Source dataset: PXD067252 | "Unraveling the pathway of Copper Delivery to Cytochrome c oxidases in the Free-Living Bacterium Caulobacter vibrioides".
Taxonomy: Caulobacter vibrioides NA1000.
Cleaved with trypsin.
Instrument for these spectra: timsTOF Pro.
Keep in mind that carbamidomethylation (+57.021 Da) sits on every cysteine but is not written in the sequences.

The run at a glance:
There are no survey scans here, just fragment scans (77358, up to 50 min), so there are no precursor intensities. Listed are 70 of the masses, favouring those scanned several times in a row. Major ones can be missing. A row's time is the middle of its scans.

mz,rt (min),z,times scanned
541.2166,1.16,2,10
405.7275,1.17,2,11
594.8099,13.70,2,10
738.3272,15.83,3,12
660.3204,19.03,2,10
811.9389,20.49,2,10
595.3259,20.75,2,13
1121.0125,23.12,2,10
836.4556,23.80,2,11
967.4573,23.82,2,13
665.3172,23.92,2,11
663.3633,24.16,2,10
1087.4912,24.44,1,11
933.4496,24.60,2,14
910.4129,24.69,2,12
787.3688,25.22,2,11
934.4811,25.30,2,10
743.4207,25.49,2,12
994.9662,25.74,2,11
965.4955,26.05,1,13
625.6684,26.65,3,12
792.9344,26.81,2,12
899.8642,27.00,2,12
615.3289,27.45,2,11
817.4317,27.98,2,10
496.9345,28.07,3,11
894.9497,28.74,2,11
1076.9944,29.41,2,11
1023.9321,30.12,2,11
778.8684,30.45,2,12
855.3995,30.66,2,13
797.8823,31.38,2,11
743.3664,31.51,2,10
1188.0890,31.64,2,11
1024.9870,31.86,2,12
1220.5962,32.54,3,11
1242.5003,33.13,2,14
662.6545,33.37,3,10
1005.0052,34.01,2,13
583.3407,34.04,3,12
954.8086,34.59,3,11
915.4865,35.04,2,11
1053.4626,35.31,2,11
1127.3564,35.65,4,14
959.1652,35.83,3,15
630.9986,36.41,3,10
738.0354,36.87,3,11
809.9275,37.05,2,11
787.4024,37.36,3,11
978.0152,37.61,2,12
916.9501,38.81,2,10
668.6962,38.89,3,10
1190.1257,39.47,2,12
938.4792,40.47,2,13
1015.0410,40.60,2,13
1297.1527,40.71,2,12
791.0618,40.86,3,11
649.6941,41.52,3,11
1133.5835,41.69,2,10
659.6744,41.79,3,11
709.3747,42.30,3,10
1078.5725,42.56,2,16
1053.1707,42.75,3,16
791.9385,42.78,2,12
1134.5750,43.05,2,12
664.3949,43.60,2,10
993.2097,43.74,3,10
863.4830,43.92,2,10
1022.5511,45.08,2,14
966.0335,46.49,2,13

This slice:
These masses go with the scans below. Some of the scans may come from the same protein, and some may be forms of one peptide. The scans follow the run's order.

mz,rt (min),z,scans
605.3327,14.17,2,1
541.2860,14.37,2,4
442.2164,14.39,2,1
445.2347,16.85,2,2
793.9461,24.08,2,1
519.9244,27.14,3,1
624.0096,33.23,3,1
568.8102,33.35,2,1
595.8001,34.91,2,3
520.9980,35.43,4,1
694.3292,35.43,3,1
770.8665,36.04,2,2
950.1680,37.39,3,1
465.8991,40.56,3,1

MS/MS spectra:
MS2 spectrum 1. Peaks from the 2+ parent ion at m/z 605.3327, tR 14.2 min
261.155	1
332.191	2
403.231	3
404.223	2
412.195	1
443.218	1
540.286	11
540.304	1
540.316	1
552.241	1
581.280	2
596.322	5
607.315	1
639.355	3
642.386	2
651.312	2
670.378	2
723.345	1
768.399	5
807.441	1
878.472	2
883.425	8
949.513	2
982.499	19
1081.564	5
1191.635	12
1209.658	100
Possible peptides: {"KVVDEVHAAGGK": "99%"}
From: Old yellow enzyme (OYE)-family NADH:flavin oxidoreductase (CCNA_02213, A0A0H3C8H7)
Ion assignments:
y3	261.155
y4	332.191
y5	403.231
b7(2+)	404.223
y6	540.286
precursor-18(2+)	596.322
y7	639.355
a6	642.386
b6	670.378
y8	768.399
b7	807.441
b8	878.472
y9	883.425
b9	949.513
y10	982.499
y11	1081.564
precursor	1209.658

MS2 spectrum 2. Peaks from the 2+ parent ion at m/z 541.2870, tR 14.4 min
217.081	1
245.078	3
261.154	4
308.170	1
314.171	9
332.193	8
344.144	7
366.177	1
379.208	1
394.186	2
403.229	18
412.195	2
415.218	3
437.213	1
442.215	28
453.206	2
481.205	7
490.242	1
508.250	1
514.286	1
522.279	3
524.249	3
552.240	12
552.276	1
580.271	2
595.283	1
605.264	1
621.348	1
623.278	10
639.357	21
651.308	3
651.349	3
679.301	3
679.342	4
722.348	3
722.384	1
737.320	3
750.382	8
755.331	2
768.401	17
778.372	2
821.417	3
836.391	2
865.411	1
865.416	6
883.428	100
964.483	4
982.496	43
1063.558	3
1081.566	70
Compared with scan 1, the neutral mass is about 128.09 Da lighter. Recurring here: that scan's y3, y4, y5, y7, y8, y9 and y10. Moved by the same mass: that scan's b7 to 679.342 (b6 here), b8 to 750.382 (b7 here), b9 to 821.417 (b8 here).
Possible peptides: {"VVDEVHAAGGK": "99%"}
From: Old yellow enzyme (OYE)-family NADH:flavin oxidoreductase (CCNA_02213, A0A0H3C8H7)
Ion assignments:
internal-DE-28	217.081
internal-DE	245.078
y3	261.154
internal-VHA	308.170
b3	314.171
y4	332.193
internal-VDE	344.144
internal-EVH	366.177
internal-VHAA	379.208
y5	403.229
internal-EVHA	437.213
y9(2+)	442.215
internal-DEVH	481.205
y7	639.357
a6	651.349
b6	679.342
a7	722.384
b7	750.382
y8	768.401
b8	821.417
y9-18	865.416
y9	883.428
y10-18	964.483
y10	982.496
precursor	1081.566

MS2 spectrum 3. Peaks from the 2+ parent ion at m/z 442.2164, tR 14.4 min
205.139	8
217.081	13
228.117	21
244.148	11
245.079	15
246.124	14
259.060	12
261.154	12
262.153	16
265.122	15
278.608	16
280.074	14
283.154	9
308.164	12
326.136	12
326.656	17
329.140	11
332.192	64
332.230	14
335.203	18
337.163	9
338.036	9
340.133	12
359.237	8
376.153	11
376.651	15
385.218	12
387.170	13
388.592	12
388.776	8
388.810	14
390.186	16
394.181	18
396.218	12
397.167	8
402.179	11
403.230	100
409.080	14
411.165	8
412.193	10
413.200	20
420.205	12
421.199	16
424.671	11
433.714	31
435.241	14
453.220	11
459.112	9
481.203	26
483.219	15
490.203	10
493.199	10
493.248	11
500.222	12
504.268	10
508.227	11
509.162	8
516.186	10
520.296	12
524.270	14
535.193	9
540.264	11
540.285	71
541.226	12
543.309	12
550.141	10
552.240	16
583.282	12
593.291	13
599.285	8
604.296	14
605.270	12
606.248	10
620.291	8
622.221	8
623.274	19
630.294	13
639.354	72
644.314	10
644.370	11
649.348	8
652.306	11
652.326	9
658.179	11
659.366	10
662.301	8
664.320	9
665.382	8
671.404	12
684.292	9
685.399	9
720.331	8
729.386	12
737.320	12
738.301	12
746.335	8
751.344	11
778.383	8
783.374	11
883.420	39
Compared with scan 2, this peptide measures about 198.14 Da lighter. The peaks in common include that scan's y3, y4, y5 and y7. Shifted by that mass: that scan's b6 to 481.203 (b4 here), b7 to 552.240 (b5 here), b8 to 623.274 (b6 here).
Possible peptides: {"DEVHAAGGK": "99%"}
From: Old yellow enzyme (OYE)-family NADH:flavin oxidoreductase (CCNA_02213, A0A0H3C8H7)
Ion assignments:
a2	217.081
b2	245.079
y3	261.154
b3-18	326.136
y4	332.192
internal-HAAG	337.163
y5	403.230
b4	481.203
y6	540.285
b5	552.240
b6-18	605.270
b6	623.274
y7	639.354
b7-18	662.301
b8	737.320
precursor	883.420

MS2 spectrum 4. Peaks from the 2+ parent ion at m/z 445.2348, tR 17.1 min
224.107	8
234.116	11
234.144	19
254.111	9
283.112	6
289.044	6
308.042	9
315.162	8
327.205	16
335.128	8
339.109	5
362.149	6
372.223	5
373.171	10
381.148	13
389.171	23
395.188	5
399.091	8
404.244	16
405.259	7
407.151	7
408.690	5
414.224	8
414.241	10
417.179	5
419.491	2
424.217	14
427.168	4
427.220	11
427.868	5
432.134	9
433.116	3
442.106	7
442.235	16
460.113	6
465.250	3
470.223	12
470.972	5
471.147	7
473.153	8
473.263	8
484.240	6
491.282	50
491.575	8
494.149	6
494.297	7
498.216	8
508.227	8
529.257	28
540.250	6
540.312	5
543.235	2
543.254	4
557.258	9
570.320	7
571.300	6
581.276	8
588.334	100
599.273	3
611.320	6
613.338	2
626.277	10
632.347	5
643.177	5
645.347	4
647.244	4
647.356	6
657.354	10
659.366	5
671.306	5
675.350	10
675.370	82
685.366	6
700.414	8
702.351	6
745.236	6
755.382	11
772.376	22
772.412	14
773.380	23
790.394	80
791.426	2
Possible peptides: {"VDSPSGLSK": "99%"}
From: Old yellow enzyme (OYE)-family NADH:flavin oxidoreductase (CCNA_02213, A0A0H3C8H7)
Ion assignments:
y2	234.144
y4	404.244
y5-18	473.263
y5	491.282
b6	543.235
y6-18	570.320
y6-17	571.300
y6	588.334
y7-18	657.354
y7	675.370
y8-18	772.376
y8-17	773.380
y8	790.394

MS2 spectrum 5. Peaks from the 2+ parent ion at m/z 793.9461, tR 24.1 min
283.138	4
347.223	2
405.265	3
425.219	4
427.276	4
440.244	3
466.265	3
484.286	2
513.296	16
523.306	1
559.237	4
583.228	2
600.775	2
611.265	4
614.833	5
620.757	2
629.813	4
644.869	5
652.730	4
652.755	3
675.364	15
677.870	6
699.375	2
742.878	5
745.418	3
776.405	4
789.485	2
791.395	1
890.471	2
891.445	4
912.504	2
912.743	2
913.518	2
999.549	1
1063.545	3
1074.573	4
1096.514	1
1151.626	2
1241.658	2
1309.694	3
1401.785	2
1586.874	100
Possible peptides: {"GKDVLGKVDSPSGLSK": "90%"}
From: Old yellow enzyme (OYE)-family NADH:flavin oxidoreductase (CCNA_02213, A0A0H3C8H7)
Ion assignments:
b3-18	283.138
y3	347.223
b5	513.296
y7	675.364
b9	912.504
b10	999.549
y11	1074.573
y14	1401.785
precursor	1586.874

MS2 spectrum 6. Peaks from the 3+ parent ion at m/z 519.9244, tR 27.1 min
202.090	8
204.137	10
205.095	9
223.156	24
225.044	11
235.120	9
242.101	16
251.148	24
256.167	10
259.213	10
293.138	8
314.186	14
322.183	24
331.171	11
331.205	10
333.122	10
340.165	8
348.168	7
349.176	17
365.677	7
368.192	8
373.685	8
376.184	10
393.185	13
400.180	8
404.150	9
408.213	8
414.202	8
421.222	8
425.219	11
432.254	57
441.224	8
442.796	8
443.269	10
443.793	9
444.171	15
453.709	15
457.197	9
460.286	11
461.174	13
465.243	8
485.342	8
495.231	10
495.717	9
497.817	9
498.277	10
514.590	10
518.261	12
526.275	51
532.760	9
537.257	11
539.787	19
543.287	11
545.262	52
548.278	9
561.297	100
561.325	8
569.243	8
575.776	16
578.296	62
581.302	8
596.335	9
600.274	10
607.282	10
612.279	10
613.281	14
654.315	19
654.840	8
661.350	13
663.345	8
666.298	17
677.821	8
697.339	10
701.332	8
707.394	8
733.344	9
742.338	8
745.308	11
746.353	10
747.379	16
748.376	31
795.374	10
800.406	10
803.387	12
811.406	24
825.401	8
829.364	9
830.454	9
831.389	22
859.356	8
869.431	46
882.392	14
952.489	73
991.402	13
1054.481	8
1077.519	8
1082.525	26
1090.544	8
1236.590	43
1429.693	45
Possible peptides: {"HIAFGYGPHTCIGK": "99%"}
From: Cytochrome P450 CypX (CCNA_00995, A0A0H3C733)
Ion assignments:
y2	204.137
a2	223.156
b2	251.148
b3	322.183
y6-18(2+)	349.176
b7(2+)	373.685
internal-GPHT	393.185
b5	526.275
y10(2+)	545.262
y5	578.296
b11-18(2+)	612.279
y12(2+)	654.315
internal-PHTCIG	666.298
b12(2+)	677.821
y6-18	697.339
b7	746.353
y7-17	795.374
b8-18	825.401
y8	869.431
y11	1236.590

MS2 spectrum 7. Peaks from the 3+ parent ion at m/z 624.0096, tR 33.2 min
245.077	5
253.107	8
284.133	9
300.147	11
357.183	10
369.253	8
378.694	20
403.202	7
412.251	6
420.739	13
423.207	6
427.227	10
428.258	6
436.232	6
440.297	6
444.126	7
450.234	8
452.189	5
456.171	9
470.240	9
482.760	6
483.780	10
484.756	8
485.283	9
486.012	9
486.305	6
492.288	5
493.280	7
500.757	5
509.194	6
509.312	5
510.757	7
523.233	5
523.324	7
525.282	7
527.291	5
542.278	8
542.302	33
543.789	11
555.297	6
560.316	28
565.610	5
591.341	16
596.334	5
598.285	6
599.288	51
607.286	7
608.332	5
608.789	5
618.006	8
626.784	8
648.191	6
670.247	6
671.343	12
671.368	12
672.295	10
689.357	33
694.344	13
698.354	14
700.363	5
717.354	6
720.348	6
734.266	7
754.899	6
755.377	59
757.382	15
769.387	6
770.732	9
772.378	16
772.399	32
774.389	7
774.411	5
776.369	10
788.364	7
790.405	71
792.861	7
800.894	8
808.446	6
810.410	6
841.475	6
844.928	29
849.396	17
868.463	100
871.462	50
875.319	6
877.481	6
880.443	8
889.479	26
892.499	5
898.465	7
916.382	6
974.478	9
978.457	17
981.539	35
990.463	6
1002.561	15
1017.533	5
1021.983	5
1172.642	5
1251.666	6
Possible peptides: {"RAENQVGLIVTEGTGVAR": "99%"}
From: Old yellow enzyme (OYE)-family NADH:flavin oxidoreductase (CCNA_02213, A0A0H3C8H7)
Ion assignments:
b5(2+)	300.147
b3	357.183
y9-18(2+)	436.232
b9-17(2+)	482.760
y5-18	485.283
y6-18	542.302
y6	560.316
b11(2+)	591.341
b5	599.288
precursor-18(3+)	618.006
y7-18	671.343
y7	689.357
b6	698.354
b15-17(2+)	754.899
b7	755.377
y8-18	772.399
y8	790.405
b8	868.463
y9-18	871.462
y9	889.479
b9	981.539
y10	1002.561
y12	1172.642

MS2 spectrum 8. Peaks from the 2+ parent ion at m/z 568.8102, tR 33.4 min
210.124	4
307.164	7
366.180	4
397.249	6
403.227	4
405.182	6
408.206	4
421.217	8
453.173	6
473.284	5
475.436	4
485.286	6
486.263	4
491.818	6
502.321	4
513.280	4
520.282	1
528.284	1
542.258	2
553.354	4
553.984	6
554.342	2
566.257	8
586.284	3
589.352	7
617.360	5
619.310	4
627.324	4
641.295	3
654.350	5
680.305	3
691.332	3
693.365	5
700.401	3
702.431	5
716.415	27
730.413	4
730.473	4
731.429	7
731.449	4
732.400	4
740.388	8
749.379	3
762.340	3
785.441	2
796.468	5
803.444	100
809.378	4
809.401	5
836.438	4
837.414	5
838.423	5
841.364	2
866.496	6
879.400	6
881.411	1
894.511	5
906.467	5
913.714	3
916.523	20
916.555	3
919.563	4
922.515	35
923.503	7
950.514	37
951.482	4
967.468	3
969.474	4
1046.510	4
Possible peptides: {"GYISYRPIPA": "99%"}
From: Uncharacterized protein (CCNA_02105, A0A0H3CB42)
Ion assignments:
y4	397.249
b4	421.217
y5	553.354
b5-18	566.257
y6	716.415
b6	740.388
y7-18	785.441
y7	803.444
b7	837.414
y8	916.523
a8	922.515
b8	950.514

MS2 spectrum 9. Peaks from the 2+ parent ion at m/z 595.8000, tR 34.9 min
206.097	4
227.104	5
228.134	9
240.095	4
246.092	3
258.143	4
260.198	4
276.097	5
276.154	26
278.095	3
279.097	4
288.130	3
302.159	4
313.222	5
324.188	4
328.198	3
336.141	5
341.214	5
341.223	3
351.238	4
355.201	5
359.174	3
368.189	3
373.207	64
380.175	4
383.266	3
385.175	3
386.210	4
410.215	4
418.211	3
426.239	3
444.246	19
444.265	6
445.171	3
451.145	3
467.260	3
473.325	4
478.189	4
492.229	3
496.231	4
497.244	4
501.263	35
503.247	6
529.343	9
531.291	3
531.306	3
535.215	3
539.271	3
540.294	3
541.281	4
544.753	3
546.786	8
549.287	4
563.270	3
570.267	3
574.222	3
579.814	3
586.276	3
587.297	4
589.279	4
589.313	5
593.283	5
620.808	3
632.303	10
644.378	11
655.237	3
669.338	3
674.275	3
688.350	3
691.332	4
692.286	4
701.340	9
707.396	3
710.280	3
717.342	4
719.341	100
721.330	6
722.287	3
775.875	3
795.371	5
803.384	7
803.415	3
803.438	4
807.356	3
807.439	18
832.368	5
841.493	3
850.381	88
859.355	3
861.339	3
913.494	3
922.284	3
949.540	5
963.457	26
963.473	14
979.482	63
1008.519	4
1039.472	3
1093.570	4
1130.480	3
Possible peptides: {"GGILMSMGAPEK": "99%"}
From: Cytochrome P450 CypX (CCNA_00995, A0A0H3C733)
Ion assignments:
internal-PE	227.104
b3	228.134
y2-18	258.143
y2	276.154
a4	313.222
b4	341.214
y3-18	355.201
y3	373.207
y4-18	426.239
y4	444.246
y5	501.263
b6-18	541.281
precursor-17(2+)	587.297
y6	632.303
y7-18	701.340
y7	719.341
y8-18	832.368
y8	850.381
y9	963.457

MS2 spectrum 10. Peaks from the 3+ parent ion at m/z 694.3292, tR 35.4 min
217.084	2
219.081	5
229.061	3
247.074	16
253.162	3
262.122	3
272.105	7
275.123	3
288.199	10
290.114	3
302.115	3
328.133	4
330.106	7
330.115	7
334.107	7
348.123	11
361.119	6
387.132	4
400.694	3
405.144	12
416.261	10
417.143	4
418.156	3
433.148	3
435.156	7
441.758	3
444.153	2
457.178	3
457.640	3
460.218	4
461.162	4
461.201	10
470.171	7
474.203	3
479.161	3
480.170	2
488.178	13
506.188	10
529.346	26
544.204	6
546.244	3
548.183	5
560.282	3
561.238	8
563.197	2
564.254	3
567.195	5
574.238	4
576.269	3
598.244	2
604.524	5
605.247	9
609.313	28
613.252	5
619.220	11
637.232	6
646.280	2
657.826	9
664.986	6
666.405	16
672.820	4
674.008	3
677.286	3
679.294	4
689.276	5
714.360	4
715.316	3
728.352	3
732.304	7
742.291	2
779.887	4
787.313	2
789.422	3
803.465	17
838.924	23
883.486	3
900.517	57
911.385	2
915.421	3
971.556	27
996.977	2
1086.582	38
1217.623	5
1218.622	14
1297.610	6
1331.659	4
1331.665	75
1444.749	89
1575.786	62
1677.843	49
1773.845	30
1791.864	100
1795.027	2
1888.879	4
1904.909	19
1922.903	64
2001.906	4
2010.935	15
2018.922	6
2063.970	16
Possible peptides: {"ASMDTMINMDAPHHLQLR": "99%"}
From: Cytochrome P450 CypX (CCNA_00995, A0A0H3C733)
Ion assignments:
internal-DT	217.084
internal-SM	219.081
internal-MD	247.074
a3	262.122
b3-18	272.105
internal-HH	275.123
y2	288.199
b3	290.114
internal-MDT-18	330.115
internal-SMD	334.107
internal-MDT	348.123
internal-NMD	361.119
b4-18	387.132
b4	405.144
y3	416.261
internal-SMDT	435.156
internal-INMD	474.203
internal-MDTM	479.161
b5-18	488.178
b5	506.188
y4	529.346
y10(2+)	609.313
b6-18	619.220
b6	637.232
y11-17(2+)	657.826
y5	666.405
y12-17(2+)	714.360
b7-18	732.304
y13-17(2+)	779.887
y6	803.465
y14(2+)	838.924
y7-17	883.486
y7	900.517
y8	971.556
y9	1086.582
y10	1217.623
y11	1331.665
y12	1444.749
y13	1575.786
y15-18	1773.845
y15	1791.864
y16-18	1904.909
y16	1922.903

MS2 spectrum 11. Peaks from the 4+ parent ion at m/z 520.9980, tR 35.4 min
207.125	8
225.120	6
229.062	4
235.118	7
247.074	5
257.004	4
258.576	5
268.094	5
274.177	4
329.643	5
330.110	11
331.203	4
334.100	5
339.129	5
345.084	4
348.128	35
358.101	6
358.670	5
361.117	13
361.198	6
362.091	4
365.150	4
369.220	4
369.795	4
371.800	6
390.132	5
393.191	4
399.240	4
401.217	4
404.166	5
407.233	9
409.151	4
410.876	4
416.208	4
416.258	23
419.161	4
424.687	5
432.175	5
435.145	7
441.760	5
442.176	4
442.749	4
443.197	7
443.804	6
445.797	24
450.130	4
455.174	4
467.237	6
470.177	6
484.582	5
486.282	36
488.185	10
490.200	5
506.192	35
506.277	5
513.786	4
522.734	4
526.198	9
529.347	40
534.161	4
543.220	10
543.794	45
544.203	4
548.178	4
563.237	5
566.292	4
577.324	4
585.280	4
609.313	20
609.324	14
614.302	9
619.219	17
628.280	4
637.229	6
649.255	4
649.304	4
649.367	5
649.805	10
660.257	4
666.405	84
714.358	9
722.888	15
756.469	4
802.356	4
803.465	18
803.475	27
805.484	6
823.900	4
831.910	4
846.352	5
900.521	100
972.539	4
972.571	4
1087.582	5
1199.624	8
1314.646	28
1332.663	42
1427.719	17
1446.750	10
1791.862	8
Same neutral mass as scan 10, in a different charge state and at about the same time. Recurring here: scan 10's b6, y3, y4, y5, y6, y7, y10(2+) and y15.
Possible peptides: {"ASMDTMINMDAPHHLQLR": "99%"}
From: Cytochrome P450 CypX (CCNA_00995, A0A0H3C733)
Ion assignments:
internal-PH-28	207.125
internal-PH	235.118
internal-MD	247.074
internal-NMD	361.117
y3-17	399.240
y3	416.258
y8(2+)	486.282
b5-18	488.185
b5	506.192
y4	529.347
y9(2+)	543.794
y10(2+)	609.313
b6-18	619.219
b6	637.229
y5	666.405
y12-17(2+)	714.358
y6	803.465
b8-18	846.352
y7	900.521
y10-18	1199.624
y11-17	1314.646
y12-17	1427.719
y15	1791.862

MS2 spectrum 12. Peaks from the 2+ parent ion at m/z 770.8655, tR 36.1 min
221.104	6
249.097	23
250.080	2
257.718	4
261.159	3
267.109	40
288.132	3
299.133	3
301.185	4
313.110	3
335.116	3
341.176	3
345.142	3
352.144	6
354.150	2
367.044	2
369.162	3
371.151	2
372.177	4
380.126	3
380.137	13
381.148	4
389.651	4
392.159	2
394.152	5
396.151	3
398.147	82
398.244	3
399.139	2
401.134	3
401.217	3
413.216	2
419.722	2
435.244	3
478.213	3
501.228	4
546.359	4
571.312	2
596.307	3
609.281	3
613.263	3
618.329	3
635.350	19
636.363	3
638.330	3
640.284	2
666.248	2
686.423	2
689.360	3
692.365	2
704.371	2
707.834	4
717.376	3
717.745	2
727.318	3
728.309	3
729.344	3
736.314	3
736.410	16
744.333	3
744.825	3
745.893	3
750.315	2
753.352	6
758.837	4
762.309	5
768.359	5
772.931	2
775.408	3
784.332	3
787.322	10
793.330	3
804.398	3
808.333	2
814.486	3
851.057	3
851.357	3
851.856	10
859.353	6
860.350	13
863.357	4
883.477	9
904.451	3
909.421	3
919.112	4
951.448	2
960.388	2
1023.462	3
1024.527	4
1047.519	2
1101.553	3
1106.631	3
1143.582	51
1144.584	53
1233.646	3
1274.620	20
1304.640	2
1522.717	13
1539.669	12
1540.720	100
Possible peptides: {"EHMPYFTPSYLR": "90%"}
From: Cytochrome P450 CypX (CCNA_00995, A0A0H3C733)
Ion assignments:
b2-18	249.097
b2	267.109
b3-18	380.137
b3	398.147
y5-17	618.329
y5	635.350
b6-18	787.322
y7	883.477
y9	1143.582
y9 iso1	1144.584
y10	1274.620
precursor	1540.720

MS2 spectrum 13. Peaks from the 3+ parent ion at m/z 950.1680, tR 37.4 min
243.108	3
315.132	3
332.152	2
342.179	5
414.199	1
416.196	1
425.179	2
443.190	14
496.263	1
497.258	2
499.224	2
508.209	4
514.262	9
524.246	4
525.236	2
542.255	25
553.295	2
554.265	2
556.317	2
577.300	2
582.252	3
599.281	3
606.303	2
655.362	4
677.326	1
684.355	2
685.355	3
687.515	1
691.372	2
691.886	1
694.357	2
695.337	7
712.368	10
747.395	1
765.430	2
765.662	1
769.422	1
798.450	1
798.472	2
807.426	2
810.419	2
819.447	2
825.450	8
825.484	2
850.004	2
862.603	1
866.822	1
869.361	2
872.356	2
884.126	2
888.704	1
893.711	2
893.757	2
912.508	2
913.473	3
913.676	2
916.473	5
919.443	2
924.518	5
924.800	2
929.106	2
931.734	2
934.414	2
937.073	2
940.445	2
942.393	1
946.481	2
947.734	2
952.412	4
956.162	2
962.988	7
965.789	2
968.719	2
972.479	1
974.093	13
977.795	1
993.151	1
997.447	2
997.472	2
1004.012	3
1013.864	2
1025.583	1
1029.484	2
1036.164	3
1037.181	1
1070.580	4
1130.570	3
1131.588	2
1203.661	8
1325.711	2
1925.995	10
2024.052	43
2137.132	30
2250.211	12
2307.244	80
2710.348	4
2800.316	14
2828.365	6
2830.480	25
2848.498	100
Possible peptides: {"AENQVGLIVTEGTGVARPASLNDANVPR": "90%"}
From: Old yellow enzyme (OYE)-family NADH:flavin oxidoreductase (CCNA_02213, A0A0H3C8H7)
Ion assignments:
internal-NQ	243.108
b3	315.132
internal-NQV	342.179
internal-LNDA	414.199
b4-18	425.179
b4	443.190
a5	514.262
b5-18	524.246
b5-17	525.236
b5	542.255
y5	556.317
y11(2+)	577.300
b6-17	582.252
b6	599.281
y12(2+)	655.362
b7-18	694.357
b7-17	695.337
b7	712.368
b8-18	807.426
y16-18(2+)	810.419
y16(2+)	819.447
b8	825.450
b9	924.518
y19(2+)	962.988
y20-17(2+)	1004.012
b10	1025.583
y24(2+)	1203.661
y20	2024.052
y21	2137.132
y22	2250.211
y23	2307.244
precursor	2848.498

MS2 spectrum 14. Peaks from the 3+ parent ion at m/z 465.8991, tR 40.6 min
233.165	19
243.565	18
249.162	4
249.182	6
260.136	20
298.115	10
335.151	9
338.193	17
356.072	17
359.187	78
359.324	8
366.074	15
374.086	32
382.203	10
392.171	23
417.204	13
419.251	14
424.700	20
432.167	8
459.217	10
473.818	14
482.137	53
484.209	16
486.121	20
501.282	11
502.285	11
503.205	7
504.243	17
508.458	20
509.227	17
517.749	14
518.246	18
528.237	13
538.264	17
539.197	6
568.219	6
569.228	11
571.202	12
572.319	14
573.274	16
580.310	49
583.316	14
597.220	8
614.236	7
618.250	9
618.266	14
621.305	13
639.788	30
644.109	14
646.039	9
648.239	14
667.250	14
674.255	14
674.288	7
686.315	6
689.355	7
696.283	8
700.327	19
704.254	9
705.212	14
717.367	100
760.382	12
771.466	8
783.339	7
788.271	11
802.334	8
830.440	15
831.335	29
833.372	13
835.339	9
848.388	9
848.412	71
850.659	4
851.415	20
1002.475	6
Possible peptides: {"FLTWMHYLER": "90%"}
From: Cytochrome P450 CypX (CCNA_00995, A0A0H3C733)
Ion assignments:
a2	233.165
y5(2+)	359.187
internal-MHY	432.167
y7-17(2+)	509.227
y7(2+)	517.749
y4	580.310
internal-WMHY	618.250
y5	717.367
y6	848.412

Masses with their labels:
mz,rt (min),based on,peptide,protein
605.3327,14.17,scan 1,KVVDEVHAAGGK,Old yellow enzyme (OYE)-family NADH:flavin oxidoreductase (A0A0H3C8H7)
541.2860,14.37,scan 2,VVDEVHAAGGK,Old yellow enzyme (OYE)-family NADH:flavin oxidoreductase (A0A0H3C8H7)
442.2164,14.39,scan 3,DEVHAAGGK,Old yellow enzyme (OYE)-family NADH:flavin oxidoreductase (A0A0H3C8H7)
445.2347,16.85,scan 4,VDSPSGLSK,Old yellow enzyme (OYE)-family NADH:flavin oxidoreductase (A0A0H3C8H7)
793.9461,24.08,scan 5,GKDVLGKVDSPSGLSK,Old yellow enzyme (OYE)-family NADH:flavin oxidoreductase (A0A0H3C8H7)
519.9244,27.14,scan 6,HIAFGYGPHTCIGK,Cytochrome P450 CypX (A0A0H3C733)
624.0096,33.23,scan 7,RAENQVGLIVTEGTGVAR,Old yellow enzyme (OYE)-family NADH:flavin oxidoreductase (A0A0H3C8H7)
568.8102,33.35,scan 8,GYISYRPIPA,Uncharacterized protein (A0A0H3CB42)
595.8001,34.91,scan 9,GGILMSMGAPEK,Cytochrome P450 CypX (A0A0H3C733)
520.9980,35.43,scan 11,ASMDTMINMDAPHHLQLR,Cytochrome P450 CypX (A0A0H3C733)
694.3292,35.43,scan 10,ASMDTMINMDAPHHLQLR,Cytochrome P450 CypX (A0A0H3C733)
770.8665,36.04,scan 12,EHMPYFTPSYLR,Cytochrome P450 CypX (A0A0H3C733)
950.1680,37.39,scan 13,AENQVGLIVTEGTGVARPASLNDANVPR,Old yellow enzyme (OYE)-family NADH:flavin oxidoreductase (A0A0H3C8H7)
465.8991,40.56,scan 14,FLTWMHYLER,Cytochrome P450 CypX (A0A0H3C733)

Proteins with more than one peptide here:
- Scans 1, 2, 3, 4, 5, 7 and 13: 7 peptides of Old yellow enzyme (OYE)-family NADH:flavin oxidoreductase (CCNA_02213, A0A0H3C8H7). These scans cover residues 47-75, 87-98 and 111-126 of its 363 residues.
- Scans 6, 9, 10, 11, 12 and 14: 5 peptides of Cytochrome P450 CypX (CCNA_00995, A0A0H3C733). These scans cover residues 89-100, 108-125, 127-138, 194-203 and 385-398 of its 444 residues.